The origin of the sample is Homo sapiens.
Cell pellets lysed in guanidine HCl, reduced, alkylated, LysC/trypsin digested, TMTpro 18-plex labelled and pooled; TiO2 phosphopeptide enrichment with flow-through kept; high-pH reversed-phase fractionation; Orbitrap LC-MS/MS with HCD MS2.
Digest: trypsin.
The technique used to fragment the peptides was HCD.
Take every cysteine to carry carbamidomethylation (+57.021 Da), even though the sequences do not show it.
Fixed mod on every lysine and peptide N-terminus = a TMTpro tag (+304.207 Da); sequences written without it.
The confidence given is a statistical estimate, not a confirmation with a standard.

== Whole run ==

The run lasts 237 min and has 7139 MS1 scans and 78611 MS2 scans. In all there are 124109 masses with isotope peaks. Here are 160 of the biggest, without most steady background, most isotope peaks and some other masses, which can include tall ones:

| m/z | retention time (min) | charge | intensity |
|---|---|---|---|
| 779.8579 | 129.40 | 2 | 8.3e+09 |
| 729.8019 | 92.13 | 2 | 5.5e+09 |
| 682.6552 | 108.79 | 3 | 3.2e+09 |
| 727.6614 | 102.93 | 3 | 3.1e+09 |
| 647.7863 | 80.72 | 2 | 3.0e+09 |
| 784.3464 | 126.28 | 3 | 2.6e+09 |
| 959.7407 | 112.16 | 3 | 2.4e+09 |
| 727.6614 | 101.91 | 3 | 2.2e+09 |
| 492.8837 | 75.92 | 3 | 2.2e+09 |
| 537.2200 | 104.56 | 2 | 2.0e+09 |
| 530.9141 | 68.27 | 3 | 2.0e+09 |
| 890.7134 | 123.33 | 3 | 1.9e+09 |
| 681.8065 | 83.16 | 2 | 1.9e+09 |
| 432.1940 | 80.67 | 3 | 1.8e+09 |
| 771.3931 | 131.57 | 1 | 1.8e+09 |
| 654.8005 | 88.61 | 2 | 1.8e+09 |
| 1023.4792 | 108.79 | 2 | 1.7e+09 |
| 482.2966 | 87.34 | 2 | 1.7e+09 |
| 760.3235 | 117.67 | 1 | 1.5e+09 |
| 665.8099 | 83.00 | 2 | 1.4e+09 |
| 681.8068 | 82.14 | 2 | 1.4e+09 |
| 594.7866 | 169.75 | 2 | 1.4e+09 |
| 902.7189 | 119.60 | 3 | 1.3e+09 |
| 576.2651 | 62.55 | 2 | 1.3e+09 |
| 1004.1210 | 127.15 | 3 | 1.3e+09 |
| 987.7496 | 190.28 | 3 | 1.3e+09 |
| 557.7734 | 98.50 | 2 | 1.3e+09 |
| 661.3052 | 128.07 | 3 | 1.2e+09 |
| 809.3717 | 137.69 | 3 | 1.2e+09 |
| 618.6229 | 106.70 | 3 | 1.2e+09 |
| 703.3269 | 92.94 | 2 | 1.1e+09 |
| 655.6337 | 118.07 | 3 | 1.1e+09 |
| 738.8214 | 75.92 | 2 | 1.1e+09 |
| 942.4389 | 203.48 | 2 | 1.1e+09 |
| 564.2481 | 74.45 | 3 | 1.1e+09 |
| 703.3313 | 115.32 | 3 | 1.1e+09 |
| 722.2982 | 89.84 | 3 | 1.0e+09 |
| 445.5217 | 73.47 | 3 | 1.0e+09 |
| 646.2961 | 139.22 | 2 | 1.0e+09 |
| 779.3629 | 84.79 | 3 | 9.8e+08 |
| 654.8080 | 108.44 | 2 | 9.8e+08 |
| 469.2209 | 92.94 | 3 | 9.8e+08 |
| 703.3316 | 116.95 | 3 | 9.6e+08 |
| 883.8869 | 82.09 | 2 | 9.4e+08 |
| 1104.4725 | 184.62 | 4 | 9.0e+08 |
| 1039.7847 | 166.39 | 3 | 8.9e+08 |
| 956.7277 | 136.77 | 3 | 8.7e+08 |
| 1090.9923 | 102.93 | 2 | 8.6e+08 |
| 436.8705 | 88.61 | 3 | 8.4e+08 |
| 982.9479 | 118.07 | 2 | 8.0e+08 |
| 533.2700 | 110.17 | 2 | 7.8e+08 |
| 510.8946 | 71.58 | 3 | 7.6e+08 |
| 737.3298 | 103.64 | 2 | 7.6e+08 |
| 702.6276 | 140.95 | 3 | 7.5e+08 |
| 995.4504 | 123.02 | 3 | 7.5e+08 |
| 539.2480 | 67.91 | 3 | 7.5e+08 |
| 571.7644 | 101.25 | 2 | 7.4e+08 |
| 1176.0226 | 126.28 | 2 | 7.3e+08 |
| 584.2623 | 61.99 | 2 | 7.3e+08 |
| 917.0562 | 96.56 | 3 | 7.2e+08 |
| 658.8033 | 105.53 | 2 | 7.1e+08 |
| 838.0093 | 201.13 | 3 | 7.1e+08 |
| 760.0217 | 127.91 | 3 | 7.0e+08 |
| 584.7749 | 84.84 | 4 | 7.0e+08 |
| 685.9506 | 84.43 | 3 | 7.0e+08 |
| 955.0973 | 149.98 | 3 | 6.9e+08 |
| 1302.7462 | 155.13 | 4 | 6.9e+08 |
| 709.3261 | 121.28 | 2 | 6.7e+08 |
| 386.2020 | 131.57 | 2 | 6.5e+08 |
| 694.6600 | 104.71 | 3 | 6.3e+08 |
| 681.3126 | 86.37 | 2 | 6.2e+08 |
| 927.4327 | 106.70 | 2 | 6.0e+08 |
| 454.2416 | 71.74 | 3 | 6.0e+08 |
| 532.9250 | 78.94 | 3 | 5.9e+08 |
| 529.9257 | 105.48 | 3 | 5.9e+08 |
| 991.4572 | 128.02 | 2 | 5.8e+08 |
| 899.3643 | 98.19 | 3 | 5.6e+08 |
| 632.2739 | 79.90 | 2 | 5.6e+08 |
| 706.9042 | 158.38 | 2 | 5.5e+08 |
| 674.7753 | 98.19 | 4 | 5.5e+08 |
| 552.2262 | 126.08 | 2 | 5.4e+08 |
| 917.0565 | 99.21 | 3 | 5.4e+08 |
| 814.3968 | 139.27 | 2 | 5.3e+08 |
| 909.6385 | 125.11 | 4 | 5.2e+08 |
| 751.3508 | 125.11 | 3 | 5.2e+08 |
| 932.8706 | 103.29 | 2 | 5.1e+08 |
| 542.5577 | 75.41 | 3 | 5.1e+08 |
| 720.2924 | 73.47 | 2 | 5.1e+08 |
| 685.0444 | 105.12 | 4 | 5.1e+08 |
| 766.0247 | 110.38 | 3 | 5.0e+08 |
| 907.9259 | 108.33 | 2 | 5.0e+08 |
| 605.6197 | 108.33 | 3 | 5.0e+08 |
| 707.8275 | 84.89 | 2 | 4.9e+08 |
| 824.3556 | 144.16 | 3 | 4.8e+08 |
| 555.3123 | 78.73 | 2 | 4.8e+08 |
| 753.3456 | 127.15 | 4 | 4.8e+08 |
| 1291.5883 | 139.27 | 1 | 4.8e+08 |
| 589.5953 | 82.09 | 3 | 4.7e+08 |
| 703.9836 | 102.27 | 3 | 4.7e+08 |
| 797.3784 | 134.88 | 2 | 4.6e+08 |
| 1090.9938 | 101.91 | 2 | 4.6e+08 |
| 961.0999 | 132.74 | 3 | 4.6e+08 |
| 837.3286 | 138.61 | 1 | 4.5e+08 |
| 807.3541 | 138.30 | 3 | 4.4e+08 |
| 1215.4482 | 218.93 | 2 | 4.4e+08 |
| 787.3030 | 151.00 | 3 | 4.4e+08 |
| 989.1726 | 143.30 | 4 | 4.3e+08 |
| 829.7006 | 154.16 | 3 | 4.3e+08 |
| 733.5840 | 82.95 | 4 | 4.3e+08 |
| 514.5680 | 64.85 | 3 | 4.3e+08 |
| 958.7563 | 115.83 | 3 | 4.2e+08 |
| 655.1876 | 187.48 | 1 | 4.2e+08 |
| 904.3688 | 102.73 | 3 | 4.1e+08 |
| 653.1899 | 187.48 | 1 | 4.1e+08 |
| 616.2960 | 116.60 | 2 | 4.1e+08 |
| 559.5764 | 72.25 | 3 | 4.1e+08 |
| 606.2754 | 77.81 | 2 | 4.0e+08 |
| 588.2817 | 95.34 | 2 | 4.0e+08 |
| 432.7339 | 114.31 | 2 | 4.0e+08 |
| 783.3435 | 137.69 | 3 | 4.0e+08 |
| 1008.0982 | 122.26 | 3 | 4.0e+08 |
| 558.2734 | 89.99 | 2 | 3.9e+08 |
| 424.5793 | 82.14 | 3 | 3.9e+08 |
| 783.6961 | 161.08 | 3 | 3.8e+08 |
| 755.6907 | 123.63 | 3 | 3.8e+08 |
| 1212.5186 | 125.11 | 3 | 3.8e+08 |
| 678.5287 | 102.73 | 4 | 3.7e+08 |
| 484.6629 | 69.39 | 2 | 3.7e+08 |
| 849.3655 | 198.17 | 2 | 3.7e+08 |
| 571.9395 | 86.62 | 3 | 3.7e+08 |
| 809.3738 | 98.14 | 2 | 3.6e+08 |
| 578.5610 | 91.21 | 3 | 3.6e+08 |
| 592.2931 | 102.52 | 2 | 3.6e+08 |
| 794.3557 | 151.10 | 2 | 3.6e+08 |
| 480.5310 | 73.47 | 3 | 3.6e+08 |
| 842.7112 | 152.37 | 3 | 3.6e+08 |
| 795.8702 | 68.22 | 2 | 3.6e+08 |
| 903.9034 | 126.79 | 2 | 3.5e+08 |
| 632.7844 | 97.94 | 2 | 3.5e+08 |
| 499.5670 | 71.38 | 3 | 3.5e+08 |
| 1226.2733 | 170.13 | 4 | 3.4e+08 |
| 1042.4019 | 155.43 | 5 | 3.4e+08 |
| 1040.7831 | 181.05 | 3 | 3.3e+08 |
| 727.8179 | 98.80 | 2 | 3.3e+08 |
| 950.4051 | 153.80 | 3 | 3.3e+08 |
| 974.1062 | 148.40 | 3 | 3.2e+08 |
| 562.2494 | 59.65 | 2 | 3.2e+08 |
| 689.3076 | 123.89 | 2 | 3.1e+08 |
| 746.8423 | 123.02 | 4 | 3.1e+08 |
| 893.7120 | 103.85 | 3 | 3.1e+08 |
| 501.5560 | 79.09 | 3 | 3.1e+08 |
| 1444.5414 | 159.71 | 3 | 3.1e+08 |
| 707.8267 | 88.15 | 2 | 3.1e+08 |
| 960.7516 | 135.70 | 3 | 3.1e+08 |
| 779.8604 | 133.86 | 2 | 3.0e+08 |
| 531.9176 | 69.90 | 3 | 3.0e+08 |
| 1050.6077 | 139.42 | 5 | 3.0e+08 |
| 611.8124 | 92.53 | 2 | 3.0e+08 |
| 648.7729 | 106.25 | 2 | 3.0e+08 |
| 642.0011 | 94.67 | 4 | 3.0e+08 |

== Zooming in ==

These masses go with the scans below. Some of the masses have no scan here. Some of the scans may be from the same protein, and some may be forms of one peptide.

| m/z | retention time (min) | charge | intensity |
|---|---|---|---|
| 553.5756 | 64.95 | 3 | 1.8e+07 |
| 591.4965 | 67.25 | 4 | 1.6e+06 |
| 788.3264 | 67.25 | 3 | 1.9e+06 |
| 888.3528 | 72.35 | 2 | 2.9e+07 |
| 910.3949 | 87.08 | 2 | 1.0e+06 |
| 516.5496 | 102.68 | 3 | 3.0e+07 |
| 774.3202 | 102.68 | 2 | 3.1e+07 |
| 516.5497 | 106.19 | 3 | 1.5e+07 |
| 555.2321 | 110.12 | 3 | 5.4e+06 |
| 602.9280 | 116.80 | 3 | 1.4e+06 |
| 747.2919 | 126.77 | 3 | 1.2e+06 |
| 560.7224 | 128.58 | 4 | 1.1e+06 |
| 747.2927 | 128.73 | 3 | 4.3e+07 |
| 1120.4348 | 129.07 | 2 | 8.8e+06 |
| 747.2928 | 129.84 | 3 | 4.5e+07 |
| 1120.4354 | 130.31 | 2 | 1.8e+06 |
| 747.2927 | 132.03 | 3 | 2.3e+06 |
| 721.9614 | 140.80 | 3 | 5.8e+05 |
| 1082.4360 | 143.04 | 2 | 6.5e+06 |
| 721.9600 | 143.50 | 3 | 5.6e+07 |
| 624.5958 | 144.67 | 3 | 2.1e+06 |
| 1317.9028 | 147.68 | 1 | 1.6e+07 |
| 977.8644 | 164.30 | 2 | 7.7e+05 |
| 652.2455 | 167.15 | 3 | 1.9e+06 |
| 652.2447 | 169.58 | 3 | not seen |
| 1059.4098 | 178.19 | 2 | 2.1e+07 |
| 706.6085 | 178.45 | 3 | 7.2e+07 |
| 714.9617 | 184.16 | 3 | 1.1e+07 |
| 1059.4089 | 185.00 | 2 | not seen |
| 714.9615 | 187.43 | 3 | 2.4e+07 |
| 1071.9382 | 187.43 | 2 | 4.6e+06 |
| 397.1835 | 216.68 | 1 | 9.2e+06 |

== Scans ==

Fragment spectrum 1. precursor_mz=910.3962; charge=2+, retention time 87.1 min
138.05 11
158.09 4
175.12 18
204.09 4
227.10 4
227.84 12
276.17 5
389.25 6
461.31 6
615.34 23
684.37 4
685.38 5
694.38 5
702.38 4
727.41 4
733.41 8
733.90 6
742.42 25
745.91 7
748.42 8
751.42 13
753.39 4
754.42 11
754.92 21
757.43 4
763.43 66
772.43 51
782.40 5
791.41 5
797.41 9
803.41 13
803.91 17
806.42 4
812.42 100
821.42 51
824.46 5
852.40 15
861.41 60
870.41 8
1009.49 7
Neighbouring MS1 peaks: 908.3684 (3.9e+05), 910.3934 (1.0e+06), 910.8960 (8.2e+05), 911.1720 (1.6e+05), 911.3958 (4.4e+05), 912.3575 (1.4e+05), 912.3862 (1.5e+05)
Identified fragments:
  158.09 y1-NH3
  175.12 y1
  276.17 y2
  389.25 y3
  461.31 b1
  615.34 y5
  684.37 y6-H2O
  702.38 y6
  861.41 prec-H3PO4(2+)
Likeliest peptide: RS(ph)S(ph)RS(ph)SPELTR
Match probability: 35%
Other candidates: RSS(ph)RS(ph)S(ph)PELTR (20%); RS(ph)SRS(ph)S(ph)PELTR (15%); RS(ph)S(ph)RSS(ph)PELTR (15%)
These differ only in where the modification sits.
Protein: Serine/arginine repetitive matrix protein 2 (SRRM2, Q9UQ35)

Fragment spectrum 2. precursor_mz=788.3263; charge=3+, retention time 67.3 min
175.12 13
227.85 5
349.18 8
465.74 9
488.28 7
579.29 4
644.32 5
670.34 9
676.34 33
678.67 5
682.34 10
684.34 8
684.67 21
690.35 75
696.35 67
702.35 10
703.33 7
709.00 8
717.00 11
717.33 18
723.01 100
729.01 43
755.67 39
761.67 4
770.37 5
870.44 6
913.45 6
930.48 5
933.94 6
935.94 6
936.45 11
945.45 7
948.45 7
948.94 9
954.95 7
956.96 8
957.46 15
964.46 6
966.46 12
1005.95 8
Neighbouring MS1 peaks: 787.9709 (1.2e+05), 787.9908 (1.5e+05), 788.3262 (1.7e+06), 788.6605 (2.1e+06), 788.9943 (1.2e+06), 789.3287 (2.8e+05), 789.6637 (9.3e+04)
Identified fragments:
  175.12 y1
  349.18 y3
  465.74 y8(2+)
  488.28 b3-H3PO4
  690.35 y12-H3PO4(2+)
  755.67 prec-H3PO4(3+)
  913.45 y8-NH3
  930.48 y8
Likeliest peptide: GGS(ph)GY(ph)HSRS(ph)PARQESSR
Match probability: 45%
Other candidates: GGS(ph)GYHS(ph)RS(ph)PARQESSR (25%); GGSGY(ph)HS(ph)RS(ph)PARQESSR (5%)
These differ only in where the modification sits.
Protein: Serine/arginine repetitive matrix protein 2 (SRRM2, Q9UQ35), if the peptide is right

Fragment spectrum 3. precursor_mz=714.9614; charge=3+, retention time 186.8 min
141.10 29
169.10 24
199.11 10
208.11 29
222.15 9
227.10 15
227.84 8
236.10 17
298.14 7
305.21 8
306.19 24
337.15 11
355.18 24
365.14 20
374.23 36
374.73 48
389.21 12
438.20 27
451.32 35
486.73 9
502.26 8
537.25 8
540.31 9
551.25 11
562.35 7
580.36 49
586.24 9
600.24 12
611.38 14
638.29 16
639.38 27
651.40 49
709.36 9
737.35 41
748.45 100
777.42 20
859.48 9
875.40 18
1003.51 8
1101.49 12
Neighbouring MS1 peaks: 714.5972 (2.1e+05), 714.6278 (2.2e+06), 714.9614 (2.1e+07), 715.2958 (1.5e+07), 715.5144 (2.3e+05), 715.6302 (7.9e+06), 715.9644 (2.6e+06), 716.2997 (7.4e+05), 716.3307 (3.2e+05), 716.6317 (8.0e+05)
Identified fragments:
  141.10 PA-CO internal
  169.10 PA internal
  199.11 PE-CO internal
  227.10 PE internal
  298.14 EPA internal
  305.21 cleaved tag
  374.73 y4(2+)
  451.32 y1
  551.25 b2-H2O
  562.35 y2-H2O
  580.36 y2
  638.29 b3-H3PO4
  651.40 y3
  737.35 b4-H3PO4
  748.45 y4
  859.48 y5-H2O
Likeliest peptide: S(ph)PS(ph)VS(ph)S(ph)PEPAEK
Match probability: 99%
Other candidates: none found
Protein: Serine/arginine repetitive matrix protein 2 (SRRM2, Q9UQ35)

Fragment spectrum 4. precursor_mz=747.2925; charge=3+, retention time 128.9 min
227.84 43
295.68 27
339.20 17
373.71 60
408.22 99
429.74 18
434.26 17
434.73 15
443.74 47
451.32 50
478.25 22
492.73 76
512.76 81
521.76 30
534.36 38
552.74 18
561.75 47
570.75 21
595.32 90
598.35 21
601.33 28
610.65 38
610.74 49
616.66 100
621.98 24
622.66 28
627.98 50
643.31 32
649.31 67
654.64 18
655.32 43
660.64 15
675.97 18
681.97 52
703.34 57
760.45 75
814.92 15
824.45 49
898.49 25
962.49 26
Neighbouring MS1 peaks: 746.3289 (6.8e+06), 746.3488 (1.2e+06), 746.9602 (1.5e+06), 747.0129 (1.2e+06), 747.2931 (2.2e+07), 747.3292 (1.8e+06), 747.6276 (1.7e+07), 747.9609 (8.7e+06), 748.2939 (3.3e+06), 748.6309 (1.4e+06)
Identified fragments:
  295.68 b2(2+)
  339.20 b3(2+)
  373.71 b4-H3PO4(2+)
  434.26 b1
  451.32 y1
  492.73 b6-H3PO4(2+)
  534.36 y2-CH4SO
  598.35 y2
  760.45 y4-CH4SO
  824.45 y4
Likeliest peptide: ERSS(ph)S(ph)AS(ph)S(ph)PEM(ox)K
Match probability: 90%
Other candidates: ERS(ph)SS(ph)AS(ph)S(ph)PEM(ox)K (5%)
These differ only in where the modification sits.
Protein: Serine/arginine repetitive matrix protein 2 (SRRM2, Q9UQ35)

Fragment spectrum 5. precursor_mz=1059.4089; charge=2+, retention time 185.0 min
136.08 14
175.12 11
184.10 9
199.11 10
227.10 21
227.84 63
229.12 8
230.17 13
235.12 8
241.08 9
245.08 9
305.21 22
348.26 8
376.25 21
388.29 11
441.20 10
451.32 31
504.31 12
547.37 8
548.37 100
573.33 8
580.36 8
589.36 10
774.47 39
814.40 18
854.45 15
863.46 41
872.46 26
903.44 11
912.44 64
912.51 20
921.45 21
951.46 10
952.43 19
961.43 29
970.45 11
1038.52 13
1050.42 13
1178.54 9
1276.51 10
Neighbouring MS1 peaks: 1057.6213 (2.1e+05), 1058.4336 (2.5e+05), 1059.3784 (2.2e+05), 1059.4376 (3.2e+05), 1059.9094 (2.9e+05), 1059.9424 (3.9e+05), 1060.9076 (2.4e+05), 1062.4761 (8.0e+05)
Identified fragments:
  305.21 cleaved tag
  348.26 a1
  376.25 b1
  451.32 y1
  504.31 b2
  548.37 y2
  573.33 b3-H3PO4
  774.47 y4
Likeliest peptide: AQS(ph)GS(ph)DS(ph)S(ph)PEPK
Match probability: 98%
Other candidates: none found
Protein: Serine/arginine repetitive matrix protein 2 (SRRM2, Q9UQ35)

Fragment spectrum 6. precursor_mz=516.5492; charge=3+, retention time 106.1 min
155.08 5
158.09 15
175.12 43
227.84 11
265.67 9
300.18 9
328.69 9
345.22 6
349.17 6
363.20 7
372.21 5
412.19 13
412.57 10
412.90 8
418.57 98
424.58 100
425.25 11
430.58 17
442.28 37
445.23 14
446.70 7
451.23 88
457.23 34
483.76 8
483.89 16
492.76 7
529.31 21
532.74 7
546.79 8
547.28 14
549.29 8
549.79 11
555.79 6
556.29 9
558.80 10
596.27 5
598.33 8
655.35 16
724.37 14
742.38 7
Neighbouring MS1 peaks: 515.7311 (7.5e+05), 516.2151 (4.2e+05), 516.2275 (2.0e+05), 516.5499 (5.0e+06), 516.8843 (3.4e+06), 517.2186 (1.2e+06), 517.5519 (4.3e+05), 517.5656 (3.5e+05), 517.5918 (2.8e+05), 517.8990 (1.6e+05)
Identified fragments:
  158.09 y1-NH3
  175.12 y1
  265.67 b2-H3PO4(2+)
  345.22 y3
  349.17 b3-H3PO4(2+)
  425.25 y4-NH3
  442.28 y4
  483.89 prec-H3PO4(3+)
  529.31 y5
  598.33 y6-H3PO4
  655.35 y7-H3PO4
Likeliest peptide: S(ph)RS(ph)GS(ph)SPGLR
Match probability: 45%
Other candidates: S(ph)RS(ph)GSS(ph)PGLR (10%)
These differ only in where the modification sits.
Protein: Serine/arginine repetitive matrix protein 2 (SRRM2, Q9UQ35), if the peptide is right

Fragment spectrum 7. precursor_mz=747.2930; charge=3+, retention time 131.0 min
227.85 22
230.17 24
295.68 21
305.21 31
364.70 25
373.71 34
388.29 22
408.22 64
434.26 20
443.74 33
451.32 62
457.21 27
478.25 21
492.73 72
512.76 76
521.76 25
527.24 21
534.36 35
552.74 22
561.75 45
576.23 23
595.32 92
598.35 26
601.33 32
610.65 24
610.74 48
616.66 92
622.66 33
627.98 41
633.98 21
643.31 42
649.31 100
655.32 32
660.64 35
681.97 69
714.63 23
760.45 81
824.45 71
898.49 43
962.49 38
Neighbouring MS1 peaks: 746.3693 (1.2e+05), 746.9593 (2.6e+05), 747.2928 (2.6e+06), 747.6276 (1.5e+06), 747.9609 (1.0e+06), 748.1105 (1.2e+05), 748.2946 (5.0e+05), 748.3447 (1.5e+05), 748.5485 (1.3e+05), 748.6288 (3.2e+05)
The same precursor as scan 4, but 2 min later. The peaks in common include scan 4's b1, b2(2+), y1, y2 and y4.
Identified fragments:
  295.68 b2(2+)
  305.21 cleaved tag
  373.71 b4-H3PO4(2+)
  434.26 b1
  451.32 y1
  457.21 b5-H3PO4(2+)
  492.73 b6-H3PO4(2+)
  534.36 y2-CH4SO
  576.23 b7-H3PO4(2+)
  598.35 y2
  714.63 prec-H3PO4(3+)
  760.45 y4-CH4SO
  824.45 y4
Likeliest peptide: ERSS(ph)S(ph)AS(ph)S(ph)PEM(ox)K
Match probability: 60%
Other candidates: ERS(ph)SS(ph)AS(ph)S(ph)PEM(ox)K (35%)
These differ only in where the modification sits.
Protein: Serine/arginine repetitive matrix protein 2 (SRRM2, Q9UQ35)

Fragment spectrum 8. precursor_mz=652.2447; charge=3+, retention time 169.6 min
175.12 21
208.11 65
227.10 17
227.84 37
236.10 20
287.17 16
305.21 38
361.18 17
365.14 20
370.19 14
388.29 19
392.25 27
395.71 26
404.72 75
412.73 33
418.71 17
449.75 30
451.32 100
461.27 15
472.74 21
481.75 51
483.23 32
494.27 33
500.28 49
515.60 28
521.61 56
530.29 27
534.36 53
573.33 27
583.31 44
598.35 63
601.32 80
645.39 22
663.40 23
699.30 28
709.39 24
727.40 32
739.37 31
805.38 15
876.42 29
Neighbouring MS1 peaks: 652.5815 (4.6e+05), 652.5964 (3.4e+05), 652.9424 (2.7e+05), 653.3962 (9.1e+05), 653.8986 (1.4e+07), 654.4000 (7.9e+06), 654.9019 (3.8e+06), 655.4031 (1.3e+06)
Identified fragments:
  305.21 cleaved tag
  392.25 b1
  412.73 y4(2+)
  451.32 y1
  461.27 b2-H3PO4
  534.36 y2-CH4SO
  598.35 y2
  663.40 y3-CH4SO
  699.30 b4-H3PO4
  709.39 y3-H2O
  727.40 y3
Likeliest peptide: SS(ph)S(ph)AS(ph)S(ph)PEM(ox)K
Match probability: 95%
Other candidates: none found
Protein: Serine/arginine repetitive matrix protein 2 (SRRM2, Q9UQ35)

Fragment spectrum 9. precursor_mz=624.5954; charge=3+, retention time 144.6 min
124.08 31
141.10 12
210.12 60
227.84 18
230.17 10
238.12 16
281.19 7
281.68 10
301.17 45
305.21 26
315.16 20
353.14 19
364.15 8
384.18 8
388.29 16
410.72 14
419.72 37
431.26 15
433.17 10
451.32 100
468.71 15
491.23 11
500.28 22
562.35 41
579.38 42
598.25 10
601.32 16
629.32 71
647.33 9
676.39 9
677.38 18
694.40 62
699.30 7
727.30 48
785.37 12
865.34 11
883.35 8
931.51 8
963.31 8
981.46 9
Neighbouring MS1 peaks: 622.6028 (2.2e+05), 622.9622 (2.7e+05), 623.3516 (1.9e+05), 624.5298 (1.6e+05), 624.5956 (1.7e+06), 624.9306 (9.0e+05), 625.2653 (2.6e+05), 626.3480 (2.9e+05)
Identified fragments:
  281.68 y2-NH3(2+)
  305.21 cleaved tag
  431.26 b2-H3PO4
  451.32 y1
  562.35 y2-NH3
  579.38 y2
  598.25 b3-H3PO4
  676.39 y3-H2O
  677.38 y3-NH3
  694.40 y3
  727.30 b4-H3PO4
Likeliest peptide: S(ph)GS(ph)ES(ph)SVDQK
Match probability: 40%
Other candidates: S(ph)GS(ph)ESS(ph)VDQK (40%); S(ph)GSES(ph)S(ph)VDQK (5%)
These differ only in where the modification sits.
Protein: Serine/arginine repetitive matrix protein 2 (SRRM2, Q9UQ35)

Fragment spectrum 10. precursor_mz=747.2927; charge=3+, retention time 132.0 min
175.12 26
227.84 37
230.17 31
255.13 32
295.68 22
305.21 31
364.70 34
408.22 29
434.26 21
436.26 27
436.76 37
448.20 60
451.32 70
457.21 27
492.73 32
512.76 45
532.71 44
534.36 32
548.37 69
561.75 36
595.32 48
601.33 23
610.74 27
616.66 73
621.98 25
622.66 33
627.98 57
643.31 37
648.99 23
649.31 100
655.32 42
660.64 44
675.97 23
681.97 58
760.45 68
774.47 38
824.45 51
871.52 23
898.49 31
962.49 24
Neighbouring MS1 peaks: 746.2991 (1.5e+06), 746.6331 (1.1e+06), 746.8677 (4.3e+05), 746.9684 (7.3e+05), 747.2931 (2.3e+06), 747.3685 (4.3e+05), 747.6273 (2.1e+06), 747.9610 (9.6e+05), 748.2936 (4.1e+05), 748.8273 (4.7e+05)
Identified fragments:
  295.68 b2(2+)
  305.21 cleaved tag
  434.26 b1
  451.32 y1
  457.21 b5-H3PO4(2+)
  492.73 b6-H3PO4(2+)
  532.71 b6-H2O(2+)
  534.36 y2-CH4SO
  760.45 y4-CH4SO
  824.45 y4
Likeliest peptide: ERSS(ph)S(ph)AS(ph)S(ph)PEM(ox)K
Match probability: 40%
Other candidates: ERS(ph)SS(ph)AS(ph)S(ph)PEM(ox)K (35%); ERS(ph)S(ph)SAS(ph)S(ph)PEM(ox)K (15%)
These differ only in where the modification sits.
Protein: Serine/arginine repetitive matrix protein 2 (SRRM2, Q9UQ35)

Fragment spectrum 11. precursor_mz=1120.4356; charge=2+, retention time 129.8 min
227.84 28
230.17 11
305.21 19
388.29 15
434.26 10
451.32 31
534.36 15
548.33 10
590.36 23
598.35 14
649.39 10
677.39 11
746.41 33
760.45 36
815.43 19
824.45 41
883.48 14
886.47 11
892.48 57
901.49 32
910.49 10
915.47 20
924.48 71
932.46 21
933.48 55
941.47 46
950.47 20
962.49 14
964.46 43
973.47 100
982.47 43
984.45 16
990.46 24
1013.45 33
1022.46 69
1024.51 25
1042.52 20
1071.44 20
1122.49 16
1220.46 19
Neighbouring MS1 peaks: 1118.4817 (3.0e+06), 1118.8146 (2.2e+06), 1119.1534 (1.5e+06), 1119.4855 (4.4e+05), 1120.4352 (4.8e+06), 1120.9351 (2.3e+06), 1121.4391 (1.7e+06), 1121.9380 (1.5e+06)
Same neutral mass as scan 4, at another charge. Recurring here: scan 4's b1, y1, y2 and y4.
Identified fragments:
  305.21 cleaved tag
  434.26 b1
  451.32 y1
  534.36 y2-CH4SO
  590.36 b2
  598.35 y2
  649.39 a3
  677.39 b3
  746.41 b4-H3PO4
  760.45 y4-CH4SO
  824.45 y4
  984.45 b6-H3PO4
  1071.44 prec-H3PO4(2+)
Likeliest peptide: ERSS(ph)S(ph)AS(ph)S(ph)PEM(ox)K
Match probability: 90%
Other candidates: none found
Protein: Serine/arginine repetitive matrix protein 2 (SRRM2, Q9UQ35)

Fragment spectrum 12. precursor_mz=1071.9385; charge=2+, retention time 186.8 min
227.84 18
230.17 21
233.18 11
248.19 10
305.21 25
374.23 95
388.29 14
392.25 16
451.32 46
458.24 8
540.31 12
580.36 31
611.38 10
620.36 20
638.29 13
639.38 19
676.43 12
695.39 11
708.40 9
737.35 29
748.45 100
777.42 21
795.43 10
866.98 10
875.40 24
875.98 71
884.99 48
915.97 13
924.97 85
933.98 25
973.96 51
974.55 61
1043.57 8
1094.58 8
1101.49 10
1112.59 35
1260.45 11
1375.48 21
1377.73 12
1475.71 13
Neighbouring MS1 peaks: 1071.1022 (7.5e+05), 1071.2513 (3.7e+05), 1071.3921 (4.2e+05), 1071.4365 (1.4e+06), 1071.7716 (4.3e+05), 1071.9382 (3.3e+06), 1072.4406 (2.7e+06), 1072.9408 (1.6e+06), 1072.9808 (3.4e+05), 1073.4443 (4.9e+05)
The same neutral mass as scan 3, in a different charge state and at about the same time. Recurring here: scan 3's y1, y2 and y4.
Identified fragments:
  305.21 cleaved tag
  451.32 y1
  580.36 y2
  638.29 b3-H3PO4
  737.35 b4-H3PO4
  748.45 y4
  974.55 y6
  1043.57 y7-H3PO4
Likeliest peptide: S(ph)PS(ph)VS(ph)S(ph)PEPAEK
Match probability: 95%
Other candidates: none found
Protein: Serine/arginine repetitive matrix protein 2 (SRRM2, Q9UQ35)

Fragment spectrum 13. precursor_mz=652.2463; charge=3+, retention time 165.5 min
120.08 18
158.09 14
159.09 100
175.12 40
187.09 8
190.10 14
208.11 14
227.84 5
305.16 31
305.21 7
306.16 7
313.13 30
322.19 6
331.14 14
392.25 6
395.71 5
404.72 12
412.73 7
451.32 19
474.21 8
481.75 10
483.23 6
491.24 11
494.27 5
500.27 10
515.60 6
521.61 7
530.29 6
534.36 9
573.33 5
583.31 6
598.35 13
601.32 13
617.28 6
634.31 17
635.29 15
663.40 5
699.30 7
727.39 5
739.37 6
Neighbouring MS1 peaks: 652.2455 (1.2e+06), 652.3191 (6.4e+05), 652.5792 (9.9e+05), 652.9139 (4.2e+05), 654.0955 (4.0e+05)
The same precursor as scan 8, but 4 min earlier. Recurring here: scan 8's b1, y1, y2, y3 and y4(2+).
Identified fragments:
  305.21 cleaved tag
  392.25 b1
  412.73 y4(2+)
  451.32 y1
  534.36 y2-CH4SO
  598.35 y2
  663.40 y3-CH4SO
  699.30 b4-H3PO4
  727.39 y3
Likeliest peptide: SS(ph)S(ph)AS(ph)S(ph)PEM(ox)K
Match probability: 80%
Other candidates: none found
Protein: Serine/arginine repetitive matrix protein 2 (SRRM2, Q9UQ35), if the peptide is right

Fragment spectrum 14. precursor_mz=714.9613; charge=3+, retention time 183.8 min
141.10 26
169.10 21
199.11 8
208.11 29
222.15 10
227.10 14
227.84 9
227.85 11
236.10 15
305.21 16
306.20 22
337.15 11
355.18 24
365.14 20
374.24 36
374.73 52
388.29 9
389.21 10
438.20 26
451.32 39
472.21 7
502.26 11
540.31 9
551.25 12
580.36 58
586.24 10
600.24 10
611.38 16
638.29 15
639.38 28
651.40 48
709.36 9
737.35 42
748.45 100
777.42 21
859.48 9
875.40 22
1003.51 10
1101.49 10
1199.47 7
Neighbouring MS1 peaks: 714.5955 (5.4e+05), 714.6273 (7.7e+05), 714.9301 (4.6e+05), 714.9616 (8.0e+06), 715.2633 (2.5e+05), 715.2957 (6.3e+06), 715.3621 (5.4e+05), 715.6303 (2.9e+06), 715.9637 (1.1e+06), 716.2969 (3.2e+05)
The same precursor as scan 3, but 3 min earlier. Shared peaks include scan 3's y1, y2, y3, y4 and y4(2+).
Identified fragments:
  141.10 PA-CO internal
  169.10 PA internal
  199.11 PE-CO internal
  227.10 PE internal
  305.21 cleaved tag
  374.73 y4(2+)
  451.32 y1
  472.21 b1
  551.25 b2-H2O
  580.36 y2
  638.29 b3-H3PO4
  651.40 y3
  737.35 b4-H3PO4
  748.45 y4
  859.48 y5-H2O
Likeliest peptide: S(ph)PS(ph)VS(ph)S(ph)PEPAEK
Match probability: 99%
Other candidates: none found
Protein: Serine/arginine repetitive matrix protein 2 (SRRM2, Q9UQ35)

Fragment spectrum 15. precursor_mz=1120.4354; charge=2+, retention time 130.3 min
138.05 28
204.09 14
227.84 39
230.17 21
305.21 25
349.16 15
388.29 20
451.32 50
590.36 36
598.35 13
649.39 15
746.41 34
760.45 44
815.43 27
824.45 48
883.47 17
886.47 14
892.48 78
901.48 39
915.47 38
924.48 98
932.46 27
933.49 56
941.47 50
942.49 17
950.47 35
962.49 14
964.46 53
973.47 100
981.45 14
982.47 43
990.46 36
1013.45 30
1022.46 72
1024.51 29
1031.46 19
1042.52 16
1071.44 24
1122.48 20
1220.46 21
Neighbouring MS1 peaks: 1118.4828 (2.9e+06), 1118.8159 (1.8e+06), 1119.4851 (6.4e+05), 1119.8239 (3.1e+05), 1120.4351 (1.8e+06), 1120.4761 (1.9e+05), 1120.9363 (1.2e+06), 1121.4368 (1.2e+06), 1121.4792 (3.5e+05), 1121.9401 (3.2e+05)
Identified fragments:
  305.21 cleaved tag
  451.32 y1
  590.36 b2
  598.35 y2
  649.39 a3
  746.41 b4-H3PO4
  760.45 y4-CH4SO
  824.45 y4
  1071.44 prec-H3PO4(2+)
Likeliest peptide: ERSS(ph)S(ph)AS(ph)S(ph)PEM(ox)K
Match probability: 50%
Other candidates: ERS(ph)SS(ph)AS(ph)S(ph)PEM(ox)K (20%); ERS(ph)S(ph)SAS(ph)S(ph)PEM(ox)K (5%); ERS(ph)S(ph)S(ph)ASS(ph)PEM(ox)K (5%)
These differ only in where the modification sits.
Protein: Serine/arginine repetitive matrix protein 2 (SRRM2, Q9UQ35)

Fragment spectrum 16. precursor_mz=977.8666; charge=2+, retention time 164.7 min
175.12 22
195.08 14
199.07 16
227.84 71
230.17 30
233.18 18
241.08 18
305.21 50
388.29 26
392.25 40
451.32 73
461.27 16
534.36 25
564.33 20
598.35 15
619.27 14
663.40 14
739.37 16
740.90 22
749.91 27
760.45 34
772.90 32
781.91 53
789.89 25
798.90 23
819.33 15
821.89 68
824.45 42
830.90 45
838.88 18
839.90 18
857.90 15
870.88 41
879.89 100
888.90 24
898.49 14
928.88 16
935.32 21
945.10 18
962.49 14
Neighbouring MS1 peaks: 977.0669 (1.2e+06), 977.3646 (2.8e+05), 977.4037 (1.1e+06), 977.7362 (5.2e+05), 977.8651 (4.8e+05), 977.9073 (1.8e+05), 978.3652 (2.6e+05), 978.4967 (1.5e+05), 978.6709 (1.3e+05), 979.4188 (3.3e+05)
The same neutral mass as scan 8, at another charge, but 5 min earlier. Recurring here: that scan's b1, y1 and y2.
Identified fragments:
  305.21 cleaved tag
  392.25 b1
  451.32 y1
  461.27 b2-H3PO4
  534.36 y2-CH4SO
  598.35 y2
  663.40 y3-CH4SO
  760.45 y4-CH4SO
  824.45 y4
  928.88 prec-H3PO4(2+)
Likeliest peptide: SS(ph)S(ph)AS(ph)S(ph)PEM(ox)K
Match probability: 95%
Other candidates: none found
Protein: Serine/arginine repetitive matrix protein 2 (SRRM2, Q9UQ35)

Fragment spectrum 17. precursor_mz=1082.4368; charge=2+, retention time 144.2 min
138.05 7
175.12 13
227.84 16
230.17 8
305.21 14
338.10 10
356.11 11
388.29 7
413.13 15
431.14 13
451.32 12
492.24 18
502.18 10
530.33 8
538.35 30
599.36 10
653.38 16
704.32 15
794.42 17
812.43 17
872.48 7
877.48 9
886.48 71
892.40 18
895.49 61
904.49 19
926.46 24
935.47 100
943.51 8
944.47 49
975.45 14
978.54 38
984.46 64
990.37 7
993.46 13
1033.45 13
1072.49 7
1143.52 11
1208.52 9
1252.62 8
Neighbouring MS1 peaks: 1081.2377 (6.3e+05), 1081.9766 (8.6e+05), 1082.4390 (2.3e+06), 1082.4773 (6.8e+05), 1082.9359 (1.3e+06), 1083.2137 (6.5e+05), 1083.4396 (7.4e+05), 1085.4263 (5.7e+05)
Identified fragments:
  305.21 cleaved tag
  451.32 y1
  530.33 b2-H3PO4
  538.35 y2
  653.38 y3
  978.54 y6
  1033.45 prec-H3PO4(2+)
Likeliest peptide: S(ph)RS(ph)GS(ph)S(ph)PEVDSK
Match probability: 80%
Other candidates: none found
Protein: Serine/arginine repetitive matrix protein 2 (SRRM2, Q9UQ35), if the peptide is right

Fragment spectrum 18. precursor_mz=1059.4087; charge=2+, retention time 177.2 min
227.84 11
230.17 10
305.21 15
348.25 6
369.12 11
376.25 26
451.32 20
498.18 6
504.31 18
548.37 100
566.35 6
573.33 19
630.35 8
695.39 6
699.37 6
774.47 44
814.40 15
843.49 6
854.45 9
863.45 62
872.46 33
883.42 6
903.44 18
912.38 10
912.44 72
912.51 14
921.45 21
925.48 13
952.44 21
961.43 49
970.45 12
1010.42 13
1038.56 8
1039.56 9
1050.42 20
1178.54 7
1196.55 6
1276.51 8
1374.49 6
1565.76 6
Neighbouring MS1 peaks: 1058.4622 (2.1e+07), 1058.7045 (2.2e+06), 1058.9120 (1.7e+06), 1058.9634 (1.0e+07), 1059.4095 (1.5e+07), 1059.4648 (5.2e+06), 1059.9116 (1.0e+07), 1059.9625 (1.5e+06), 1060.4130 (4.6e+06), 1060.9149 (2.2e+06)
The same precursor as scan 5, but 8 min earlier. Recurring here: that scan's b1, b2, y1, y2 and y4.
Identified fragments:
  305.21 cleaved tag
  348.25 a1
  376.25 b1
  451.32 y1
  504.31 b2
  548.37 y2
  573.33 b3-H3PO4
  630.35 b4-H3PO4
  774.47 y4
  843.49 y5-H3PO4
  912.38 b6-H3PO4
  1010.42 prec-H3PO4(2+)
Likeliest peptide: AQS(ph)GS(ph)DS(ph)S(ph)PEPK
Match probability: 98%
Other candidates: none found
Protein: Serine/arginine repetitive matrix protein 2 (SRRM2, Q9UQ35)

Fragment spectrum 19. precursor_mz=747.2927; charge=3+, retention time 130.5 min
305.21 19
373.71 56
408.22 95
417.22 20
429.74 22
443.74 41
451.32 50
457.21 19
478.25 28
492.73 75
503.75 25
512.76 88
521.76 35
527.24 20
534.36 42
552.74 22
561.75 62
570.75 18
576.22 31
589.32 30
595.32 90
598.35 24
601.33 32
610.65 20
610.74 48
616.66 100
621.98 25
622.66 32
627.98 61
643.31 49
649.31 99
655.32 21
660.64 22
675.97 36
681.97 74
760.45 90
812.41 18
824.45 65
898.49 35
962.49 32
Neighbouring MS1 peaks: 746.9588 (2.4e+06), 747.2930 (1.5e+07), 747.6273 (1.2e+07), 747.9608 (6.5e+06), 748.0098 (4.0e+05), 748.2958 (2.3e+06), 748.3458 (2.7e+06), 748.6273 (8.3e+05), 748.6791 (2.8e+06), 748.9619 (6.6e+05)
The same neutral mass as scan 11, in a different charge state. The peaks in common include that scan's y1, y2 and y4.
Identified fragments:
  305.21 cleaved tag
  373.71 b4-H3PO4(2+)
  451.32 y1
  457.21 b5-H3PO4(2+)
  492.73 b6-H3PO4(2+)
  534.36 y2-CH4SO
  576.22 b7-H3PO4(2+)
  598.35 y2
  760.45 y4-CH4SO
  824.45 y4
Likeliest peptide: ERSS(ph)S(ph)AS(ph)S(ph)PEM(ox)K
Match probability: 70%
Other candidates: ERS(ph)SS(ph)AS(ph)S(ph)PEM(ox)K (25%)
These differ only in where the modification sits.
Protein: Serine/arginine repetitive matrix protein 2 (SRRM2, Q9UQ35)

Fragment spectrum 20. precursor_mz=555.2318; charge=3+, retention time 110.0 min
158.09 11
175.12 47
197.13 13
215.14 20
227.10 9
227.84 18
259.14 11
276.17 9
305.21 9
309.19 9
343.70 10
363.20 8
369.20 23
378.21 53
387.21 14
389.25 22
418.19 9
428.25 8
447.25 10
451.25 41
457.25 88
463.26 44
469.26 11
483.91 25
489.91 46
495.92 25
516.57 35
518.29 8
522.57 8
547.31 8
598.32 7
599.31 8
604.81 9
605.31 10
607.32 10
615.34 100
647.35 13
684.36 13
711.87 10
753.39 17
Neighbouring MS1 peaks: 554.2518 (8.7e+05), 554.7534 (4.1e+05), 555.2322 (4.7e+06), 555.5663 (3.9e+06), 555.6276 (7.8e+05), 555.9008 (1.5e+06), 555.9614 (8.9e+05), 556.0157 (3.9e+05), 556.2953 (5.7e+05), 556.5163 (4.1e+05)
Identified fragments:
  158.09 y1-NH3
  175.12 y1
  259.14 y2-NH3
  276.17 y2
  305.21 cleaved tag
  309.19 b3-H3PO4(2+)
  389.25 y3
  518.29 y4
  522.57 prec-H3PO4(3+)
  598.32 y5-NH3
  615.34 y5
  684.36 y6-H3PO4
Likeliest peptide: S(ph)SRS(ph)S(ph)PELTR
Match probability: 55%
Other candidates: SS(ph)RS(ph)S(ph)PELTR (35%); S(ph)S(ph)RSS(ph)PELTR (10%)
These differ only in where the modification sits.
Protein: Serine/arginine repetitive matrix protein 2 (SRRM2, Q9UQ35)

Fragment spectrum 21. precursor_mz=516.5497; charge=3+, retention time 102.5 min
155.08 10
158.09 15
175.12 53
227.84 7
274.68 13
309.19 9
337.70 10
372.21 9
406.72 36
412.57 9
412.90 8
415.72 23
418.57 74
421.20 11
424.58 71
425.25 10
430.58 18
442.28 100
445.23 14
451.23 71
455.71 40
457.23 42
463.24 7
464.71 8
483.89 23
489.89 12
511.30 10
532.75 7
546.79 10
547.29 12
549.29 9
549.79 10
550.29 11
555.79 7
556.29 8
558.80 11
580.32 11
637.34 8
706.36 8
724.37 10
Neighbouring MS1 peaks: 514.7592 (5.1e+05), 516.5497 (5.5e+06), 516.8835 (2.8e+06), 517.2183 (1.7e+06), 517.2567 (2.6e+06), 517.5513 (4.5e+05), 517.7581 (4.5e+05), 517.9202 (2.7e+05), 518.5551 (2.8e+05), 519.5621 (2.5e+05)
Identified fragments:
  158.09 y1-NH3
  175.12 y1
  274.68 b2(2+)
  309.19 b3-H3PO4(2+)
  337.70 b4-H3PO4(2+)
  421.20 b5-H3PO4(2+)
  425.25 y4-NH3
  442.28 y4
  483.89 prec-H3PO4(3+)
  511.30 y5-H3PO4
Likeliest peptide: SRS(ph)GS(ph)S(ph)PGLR
Match probability: 85%
Other candidates: S(ph)RSGS(ph)S(ph)PGLR (15%)
These differ only in where the modification sits.
Protein: Serine/arginine repetitive matrix protein 2 (SRRM2, Q9UQ35)

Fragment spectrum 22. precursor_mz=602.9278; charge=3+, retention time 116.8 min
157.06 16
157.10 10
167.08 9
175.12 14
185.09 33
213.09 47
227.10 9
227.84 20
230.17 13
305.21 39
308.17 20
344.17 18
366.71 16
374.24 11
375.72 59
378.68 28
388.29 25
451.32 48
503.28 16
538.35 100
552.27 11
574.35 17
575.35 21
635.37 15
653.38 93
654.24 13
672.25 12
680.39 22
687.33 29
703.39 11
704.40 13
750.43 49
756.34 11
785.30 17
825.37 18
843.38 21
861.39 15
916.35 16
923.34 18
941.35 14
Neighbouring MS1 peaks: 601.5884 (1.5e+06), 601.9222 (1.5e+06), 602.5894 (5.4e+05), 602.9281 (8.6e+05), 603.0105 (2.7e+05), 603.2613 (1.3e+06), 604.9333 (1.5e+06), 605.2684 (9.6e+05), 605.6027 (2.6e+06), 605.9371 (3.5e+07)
Identified fragments:
  157.10 SP-CO internal
  167.08 SP-H2O internal
  185.09 SP internal
  213.09 PD internal
  305.21 cleaved tag
  366.71 y4-H2O(2+)
  375.72 y4(2+)
  451.32 y1
  503.28 b2-H3PO4
  538.35 y2
  635.37 y3-H2O
  653.38 y3
  750.43 y4
  785.30 b4-H3PO4
Likeliest peptide: S(ph)ES(ph)DSSPDSK
Match probability: 70%
Other candidates: S(ph)ESDSS(ph)PDSK (20%); S(ph)ESDS(ph)SPDSK (5%)
These differ only in where the modification sits.
Protein: Serine/arginine repetitive matrix protein 2 (SRRM2, Q9UQ35)

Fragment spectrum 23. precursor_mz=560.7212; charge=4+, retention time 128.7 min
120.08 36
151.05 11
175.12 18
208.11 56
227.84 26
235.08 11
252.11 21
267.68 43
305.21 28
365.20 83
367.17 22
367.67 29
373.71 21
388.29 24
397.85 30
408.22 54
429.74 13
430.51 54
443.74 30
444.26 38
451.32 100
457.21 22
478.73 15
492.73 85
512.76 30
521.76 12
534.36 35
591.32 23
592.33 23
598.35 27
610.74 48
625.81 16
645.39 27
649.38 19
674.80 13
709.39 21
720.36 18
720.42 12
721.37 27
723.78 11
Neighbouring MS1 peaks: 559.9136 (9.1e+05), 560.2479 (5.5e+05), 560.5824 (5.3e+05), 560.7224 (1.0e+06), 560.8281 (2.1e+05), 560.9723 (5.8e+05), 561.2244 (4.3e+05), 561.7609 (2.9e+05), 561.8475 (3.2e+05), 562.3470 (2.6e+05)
Identified fragments:
  305.21 cleaved tag
  373.71 b4-H3PO4(2+)
  451.32 y1
  457.21 b5-H3PO4(2+)
  492.73 b6-H3PO4(2+)
  534.36 y2-CH4SO
  598.35 y2
  709.39 y3-H2O
Likeliest peptide: ERS(ph)SS(ph)AS(ph)S(ph)PEM(ox)K
Match probability: 45%
Other candidates: ERSS(ph)S(ph)AS(ph)S(ph)PEM(ox)K (40%)
These differ only in where the modification sits.
Protein: Serine/arginine repetitive matrix protein 2 (SRRM2, Q9UQ35)

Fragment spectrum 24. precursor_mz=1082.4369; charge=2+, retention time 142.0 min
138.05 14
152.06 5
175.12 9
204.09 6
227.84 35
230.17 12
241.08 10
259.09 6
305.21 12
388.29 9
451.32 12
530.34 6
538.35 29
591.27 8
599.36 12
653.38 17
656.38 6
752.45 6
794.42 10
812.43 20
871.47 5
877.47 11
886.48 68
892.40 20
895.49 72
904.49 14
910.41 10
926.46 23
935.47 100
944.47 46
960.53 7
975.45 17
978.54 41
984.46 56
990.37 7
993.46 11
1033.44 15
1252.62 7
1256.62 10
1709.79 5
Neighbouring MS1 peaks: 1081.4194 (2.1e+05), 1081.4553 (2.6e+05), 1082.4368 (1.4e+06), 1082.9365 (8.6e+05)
Identified fragments:
  305.21 cleaved tag
  451.32 y1
  530.34 b2-H3PO4
  538.35 y2
  653.38 y3
  752.45 y4
  960.53 y6-H2O
  978.54 y6
  1033.44 prec-H3PO4(2+)
Likeliest peptide: S(ph)RS(ph)GS(ph)S(ph)PEVDSK
Match probability: 95%
Other candidates: none found
Protein: Serine/arginine repetitive matrix protein 2 (SRRM2, Q9UQ35)

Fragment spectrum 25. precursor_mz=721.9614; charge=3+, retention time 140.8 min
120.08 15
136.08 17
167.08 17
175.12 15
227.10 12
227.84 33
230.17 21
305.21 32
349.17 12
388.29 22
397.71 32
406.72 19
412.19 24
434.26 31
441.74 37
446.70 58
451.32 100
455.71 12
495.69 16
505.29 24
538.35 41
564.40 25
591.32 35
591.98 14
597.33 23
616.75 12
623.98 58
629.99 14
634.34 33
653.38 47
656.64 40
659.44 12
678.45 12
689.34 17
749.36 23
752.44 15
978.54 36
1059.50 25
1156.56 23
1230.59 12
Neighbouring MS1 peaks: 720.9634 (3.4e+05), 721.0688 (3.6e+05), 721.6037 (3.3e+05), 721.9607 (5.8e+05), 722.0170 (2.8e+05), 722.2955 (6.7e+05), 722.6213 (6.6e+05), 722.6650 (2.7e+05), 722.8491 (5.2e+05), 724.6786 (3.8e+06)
The same neutral mass as scan 24, in a different charge state. Shared peaks include scan 24's y1, y2, y3, y4 and y6.
Identified fragments:
  305.21 cleaved tag
  349.17 b3-H3PO4(2+)
  451.32 y1
  538.35 y2
  653.38 y3
  752.44 y4
  978.54 y6
Likeliest peptide: S(ph)RS(ph)GS(ph)S(ph)PEVDSK
Match probability: 95%
Other candidates: none found
Protein: Serine/arginine repetitive matrix protein 2 (SRRM2, Q9UQ35)

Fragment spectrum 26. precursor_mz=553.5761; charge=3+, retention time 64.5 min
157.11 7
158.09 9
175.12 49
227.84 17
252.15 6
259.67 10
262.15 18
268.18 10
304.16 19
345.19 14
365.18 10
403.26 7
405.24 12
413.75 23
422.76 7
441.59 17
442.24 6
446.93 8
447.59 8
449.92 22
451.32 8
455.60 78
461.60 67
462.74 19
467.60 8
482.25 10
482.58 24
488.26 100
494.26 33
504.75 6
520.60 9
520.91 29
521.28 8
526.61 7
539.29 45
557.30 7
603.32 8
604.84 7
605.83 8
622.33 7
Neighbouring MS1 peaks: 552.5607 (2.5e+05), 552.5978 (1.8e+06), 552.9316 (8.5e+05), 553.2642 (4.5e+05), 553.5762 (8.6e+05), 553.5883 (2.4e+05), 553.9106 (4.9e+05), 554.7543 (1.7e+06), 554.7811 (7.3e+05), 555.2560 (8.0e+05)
Identified fragments:
  157.11 y1-H2O
  158.09 y1-NH3
  175.12 y1
  259.67 b2(2+)
  345.19 y3-H3PO4
  442.24 y4-H3PO4
  462.74 b5-H3PO4(2+)
  520.91 prec-H3PO4(3+)
  539.29 y5-H3PO4
Likeliest peptide: GRS(ph)RT(ph)PPTS(ph)R
Match probability: 50%
Other candidates: GRS(ph)RT(ph)PPT(ph)SR (45%)
These differ only in where the modification sits.
Protein: Serine/arginine repetitive matrix protein 2 (SRRM2, Q9UQ35)

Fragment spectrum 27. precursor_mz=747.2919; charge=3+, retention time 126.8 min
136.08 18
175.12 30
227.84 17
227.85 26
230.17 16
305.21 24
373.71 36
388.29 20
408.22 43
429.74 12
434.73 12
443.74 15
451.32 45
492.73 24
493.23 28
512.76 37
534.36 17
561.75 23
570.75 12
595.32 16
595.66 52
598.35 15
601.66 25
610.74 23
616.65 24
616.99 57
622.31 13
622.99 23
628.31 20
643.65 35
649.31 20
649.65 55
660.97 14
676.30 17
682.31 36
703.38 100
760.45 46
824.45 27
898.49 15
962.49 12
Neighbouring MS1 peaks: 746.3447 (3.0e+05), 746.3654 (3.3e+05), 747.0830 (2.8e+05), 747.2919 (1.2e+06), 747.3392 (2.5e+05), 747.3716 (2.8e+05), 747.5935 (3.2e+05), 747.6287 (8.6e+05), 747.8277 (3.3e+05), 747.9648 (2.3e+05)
Same precursor as scan 4, but 2 min earlier. Shared peaks include that scan's y1, y2 and y4.
Identified fragments:
  305.21 cleaved tag
  373.71 b4-H3PO4(2+)
  451.32 y1
  492.73 b6-H3PO4(2+)
  493.23 b6-H3PO4(2+) M+1
  534.36 y2-CH4SO
  598.35 y2
  760.45 y4-CH4SO
  824.45 y4
Likeliest peptide: ERSS(ph)S(ph)AS(ph)S(ph)PEM(ox)K
Match probability: 60%
Other candidates: ERS(ph)SS(ph)AS(ph)S(ph)PEM(ox)K (20%)
These differ only in where the modification sits.
Protein: Serine/arginine repetitive matrix protein 2 (SRRM2, Q9UQ35), if the peptide is right

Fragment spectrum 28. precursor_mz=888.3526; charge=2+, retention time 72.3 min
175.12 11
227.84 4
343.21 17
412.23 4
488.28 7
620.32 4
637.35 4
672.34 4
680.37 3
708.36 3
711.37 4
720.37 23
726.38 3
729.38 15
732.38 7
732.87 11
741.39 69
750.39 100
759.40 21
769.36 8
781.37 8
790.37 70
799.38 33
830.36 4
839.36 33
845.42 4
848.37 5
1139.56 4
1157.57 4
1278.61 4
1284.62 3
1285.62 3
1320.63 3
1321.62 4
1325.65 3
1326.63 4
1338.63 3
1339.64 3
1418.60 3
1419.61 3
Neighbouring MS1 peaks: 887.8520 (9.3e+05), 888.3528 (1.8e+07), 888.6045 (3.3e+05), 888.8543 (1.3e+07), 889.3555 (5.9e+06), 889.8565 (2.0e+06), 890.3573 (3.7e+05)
Identified fragments:
  175.12 y1
  343.21 y3
  412.23 y4-H3PO4
  488.28 b3-H3PO4
  708.36 b5-H3PO4
  839.36 prec-H3PO4(2+)
  845.42 b6-H3PO4
Likeliest peptide: GGS(ph)GYHS(ph)RS(ph)PAR
Match probability: 75%
Other candidates: none found
Protein: Serine/arginine repetitive matrix protein 2 (SRRM2, Q9UQ35), if the peptide is right

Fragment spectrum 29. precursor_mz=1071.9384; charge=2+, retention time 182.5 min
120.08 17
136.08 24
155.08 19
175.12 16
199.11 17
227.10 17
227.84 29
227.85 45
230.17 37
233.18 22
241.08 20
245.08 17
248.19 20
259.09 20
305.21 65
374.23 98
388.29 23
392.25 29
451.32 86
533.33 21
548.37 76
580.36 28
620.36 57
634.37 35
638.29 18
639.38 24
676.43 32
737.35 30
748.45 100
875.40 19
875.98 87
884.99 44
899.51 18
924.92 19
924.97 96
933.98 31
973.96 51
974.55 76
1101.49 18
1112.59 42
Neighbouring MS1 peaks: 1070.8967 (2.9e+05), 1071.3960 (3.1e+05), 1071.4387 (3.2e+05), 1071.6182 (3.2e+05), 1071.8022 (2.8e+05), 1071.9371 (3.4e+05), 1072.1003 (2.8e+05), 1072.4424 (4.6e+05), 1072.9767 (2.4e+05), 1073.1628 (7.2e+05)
The same neutral mass as scan 3, at another charge, but 4 min earlier. Recurring here: scan 3's y1, y2 and y4.
Identified fragments:
  305.21 cleaved tag
  451.32 y1
  580.36 y2
  634.37 y3-NH3
  638.29 b3-H3PO4
  737.35 b4-H3PO4
  748.45 y4
  974.55 y6
Likeliest peptide: S(ph)PS(ph)VS(ph)S(ph)PEPAEK
Match probability: 95%
Other candidates: none found
Protein: Serine/arginine repetitive matrix protein 2 (SRRM2, Q9UQ35)

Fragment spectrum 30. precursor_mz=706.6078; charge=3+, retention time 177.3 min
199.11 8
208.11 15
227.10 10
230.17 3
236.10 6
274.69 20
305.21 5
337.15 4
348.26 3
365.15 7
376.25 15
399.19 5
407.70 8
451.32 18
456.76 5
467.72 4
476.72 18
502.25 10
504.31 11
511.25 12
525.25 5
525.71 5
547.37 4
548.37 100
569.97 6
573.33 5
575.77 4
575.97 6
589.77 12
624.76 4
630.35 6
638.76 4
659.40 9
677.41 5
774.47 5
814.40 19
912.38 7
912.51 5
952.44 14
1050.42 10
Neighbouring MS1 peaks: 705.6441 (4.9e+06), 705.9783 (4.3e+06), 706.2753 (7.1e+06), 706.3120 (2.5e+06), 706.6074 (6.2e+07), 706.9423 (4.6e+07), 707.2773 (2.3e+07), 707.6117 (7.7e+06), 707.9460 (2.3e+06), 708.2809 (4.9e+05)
Same neutral mass as scan 18, in a different charge state and at about the same time. Shared peaks include that scan's b1, b2, y1, y2 and y4.
Identified fragments:
  199.11 PE-CO internal
  227.10 PE internal
  274.69 y2(2+)
  305.21 cleaved tag
  348.26 a1
  376.25 b1
  451.32 y1
  504.31 b2
  548.37 y2
  573.33 b3-H3PO4
  630.35 b4-H3PO4
  659.40 y3-H2O
  677.41 y3
  774.47 y4
  912.38 b6-H3PO4
Likeliest peptide: AQS(ph)GS(ph)DS(ph)S(ph)PEPK
Match probability: 98%
Other candidates: none found
Protein: Serine/arginine repetitive matrix protein 2 (SRRM2, Q9UQ35)

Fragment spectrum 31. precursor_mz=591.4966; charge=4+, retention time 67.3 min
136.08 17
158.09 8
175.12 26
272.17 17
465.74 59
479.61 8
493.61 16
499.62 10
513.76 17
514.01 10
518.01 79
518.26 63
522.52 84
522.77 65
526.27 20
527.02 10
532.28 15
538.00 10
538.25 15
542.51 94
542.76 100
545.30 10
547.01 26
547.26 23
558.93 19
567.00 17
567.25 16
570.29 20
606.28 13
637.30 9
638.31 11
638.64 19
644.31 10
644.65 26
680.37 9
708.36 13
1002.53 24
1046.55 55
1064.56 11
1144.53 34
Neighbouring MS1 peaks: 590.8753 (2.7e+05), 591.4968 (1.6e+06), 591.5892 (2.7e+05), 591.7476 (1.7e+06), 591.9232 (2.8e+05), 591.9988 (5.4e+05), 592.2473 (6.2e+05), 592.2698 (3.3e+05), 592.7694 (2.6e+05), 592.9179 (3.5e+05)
Identified fragments:
  136.08 imm(Y)
  158.09 y1-NH3
  175.12 y1
  465.74 y8(2+)
  545.30 b4-H3PO4
  567.00 prec-H3PO4(4+)
  567.25 prec-H3PO4(4+) M+1
  606.28 y5
  708.36 b5-H3PO4
Likeliest peptide: GGS(ph)GYHS(ph)RS(ph)PARQESSR
Match probability: 75%
Other candidates: none found
Protein: Serine/arginine repetitive matrix protein 2 (SRRM2, Q9UQ35), if the peptide is right

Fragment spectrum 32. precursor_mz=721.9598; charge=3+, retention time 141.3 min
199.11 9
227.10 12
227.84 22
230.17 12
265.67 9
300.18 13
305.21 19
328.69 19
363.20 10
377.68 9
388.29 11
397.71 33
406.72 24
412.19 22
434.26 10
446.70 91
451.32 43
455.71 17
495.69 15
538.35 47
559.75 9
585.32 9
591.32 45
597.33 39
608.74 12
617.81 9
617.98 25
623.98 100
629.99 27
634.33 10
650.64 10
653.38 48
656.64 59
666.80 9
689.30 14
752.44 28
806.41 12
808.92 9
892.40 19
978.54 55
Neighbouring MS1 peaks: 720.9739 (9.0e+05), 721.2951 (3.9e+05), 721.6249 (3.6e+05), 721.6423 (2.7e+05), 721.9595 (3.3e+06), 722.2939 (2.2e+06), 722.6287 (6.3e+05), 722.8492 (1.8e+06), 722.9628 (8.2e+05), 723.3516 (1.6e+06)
The same neutral mass as scan 24, at another charge. The peaks in common include scan 24's y1, y2, y3, y4 and y6.
Identified fragments:
  265.67 b2-H3PO4(2+)
  305.21 cleaved tag
  377.68 b4-H3PO4(2+)
  451.32 y1
  538.35 y2
  653.38 y3
  689.30 prec-H3PO4(3+)
  752.44 y4
  978.54 y6
Likeliest peptide: S(ph)RS(ph)GS(ph)S(ph)PEVDSK
Match probability: 98%
Other candidates: none found
Protein: Serine/arginine repetitive matrix protein 2 (SRRM2, Q9UQ35)

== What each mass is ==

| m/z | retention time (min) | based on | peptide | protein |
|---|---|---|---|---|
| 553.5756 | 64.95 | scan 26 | GRS(ph)RT(ph)PPTS(ph)R (site uncertain) | SRRM2 |
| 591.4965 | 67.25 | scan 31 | GGS(ph)GYHS(ph)RS(ph)PARQESSR (uncertain) | SRRM2, if the peptide is right |
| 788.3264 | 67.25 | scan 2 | GGS(ph)GY(ph)HSRS(ph)PARQESSR (only a guess) | SRRM2, if the peptide is right |
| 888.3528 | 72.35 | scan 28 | GGS(ph)GYHS(ph)RS(ph)PAR (uncertain) | SRRM2, if the peptide is right |
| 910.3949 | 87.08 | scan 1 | RS(ph)S(ph)RS(ph)SPELTR (site uncertain) | SRRM2 |
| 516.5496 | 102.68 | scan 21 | SRS(ph)GS(ph)S(ph)PGLR (site uncertain) | SRRM2 |
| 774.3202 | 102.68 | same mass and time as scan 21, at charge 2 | SRS(ph)GS(ph)S(ph)PGLR (site uncertain) | SRRM2 |
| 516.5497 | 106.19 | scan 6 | S(ph)RS(ph)GS(ph)SPGLR (only a guess) | SRRM2, if the peptide is right |
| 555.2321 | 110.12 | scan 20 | S(ph)SRS(ph)S(ph)PELTR (site uncertain) | SRRM2 |
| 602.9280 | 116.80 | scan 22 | S(ph)ES(ph)DSSPDSK (site uncertain) | SRRM2 |
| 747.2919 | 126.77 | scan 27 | ERSS(ph)S(ph)AS(ph)S(ph)PEM(ox)K (uncertain) | SRRM2, if the peptide is right |
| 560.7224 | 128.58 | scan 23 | ERS(ph)SS(ph)AS(ph)S(ph)PEM(ox)K (site uncertain) | SRRM2 |
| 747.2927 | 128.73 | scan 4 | ERSS(ph)S(ph)AS(ph)S(ph)PEM(ox)K (site uncertain) | SRRM2 |
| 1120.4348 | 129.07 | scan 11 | ERSS(ph)S(ph)AS(ph)S(ph)PEM(ox)K | SRRM2 |
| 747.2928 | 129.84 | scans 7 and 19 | ERSS(ph)S(ph)AS(ph)S(ph)PEM(ox)K (site uncertain) | SRRM2 |
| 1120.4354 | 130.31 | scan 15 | ERSS(ph)S(ph)AS(ph)S(ph)PEM(ox)K (site uncertain) | SRRM2 |
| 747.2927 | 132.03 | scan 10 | ERSS(ph)S(ph)AS(ph)S(ph)PEM(ox)K (site uncertain) | SRRM2 |
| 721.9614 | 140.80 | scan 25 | S(ph)RS(ph)GS(ph)S(ph)PEVDSK | SRRM2 |
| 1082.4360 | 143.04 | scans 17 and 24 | S(ph)RS(ph)GS(ph)S(ph)PEVDSK | SRRM2 |
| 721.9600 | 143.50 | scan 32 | S(ph)RS(ph)GS(ph)S(ph)PEVDSK | SRRM2 |
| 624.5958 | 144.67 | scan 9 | S(ph)GS(ph)ES(ph)SVDQK (site uncertain) | SRRM2 |
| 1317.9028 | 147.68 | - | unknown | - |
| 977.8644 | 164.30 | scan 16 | SS(ph)S(ph)AS(ph)S(ph)PEM(ox)K | SRRM2 |
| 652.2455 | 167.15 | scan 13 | SS(ph)S(ph)AS(ph)S(ph)PEM(ox)K (uncertain) | SRRM2, if the peptide is right |
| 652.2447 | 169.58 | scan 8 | SS(ph)S(ph)AS(ph)S(ph)PEM(ox)K | SRRM2 |
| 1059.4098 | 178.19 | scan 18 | AQS(ph)GS(ph)DS(ph)S(ph)PEPK | SRRM2 |
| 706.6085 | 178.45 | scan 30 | AQS(ph)GS(ph)DS(ph)S(ph)PEPK | SRRM2 |
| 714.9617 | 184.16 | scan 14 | S(ph)PS(ph)VS(ph)S(ph)PEPAEK | SRRM2 |
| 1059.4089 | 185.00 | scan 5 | AQS(ph)GS(ph)DS(ph)S(ph)PEPK | SRRM2 |
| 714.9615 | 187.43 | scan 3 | S(ph)PS(ph)VS(ph)S(ph)PEPAEK | SRRM2 |
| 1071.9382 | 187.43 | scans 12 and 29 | S(ph)PS(ph)VS(ph)S(ph)PEPAEK | SRRM2 |
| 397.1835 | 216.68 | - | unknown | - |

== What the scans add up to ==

- Scans 1, 3, 4, 5, 7, 8, 9, 10, 11, 12, 14, 15, 16, 18, 19, 20, 21, 22, 23, 24, 25, 26, 29, 30 and 32: 11 peptides of Serine/arginine repetitive matrix protein 2 (SRRM2, Q9UQ35). These scans cover residues 1417-1428, 1439-1448, 1517-1526, 1557-1566, 1577-1588, 1614-1625, 1689-1699, 1727-1738 and 1840-1849 of its 2752 residues. Scans 2, 6, 13, 17, 27, 28 and 31 may belong here too.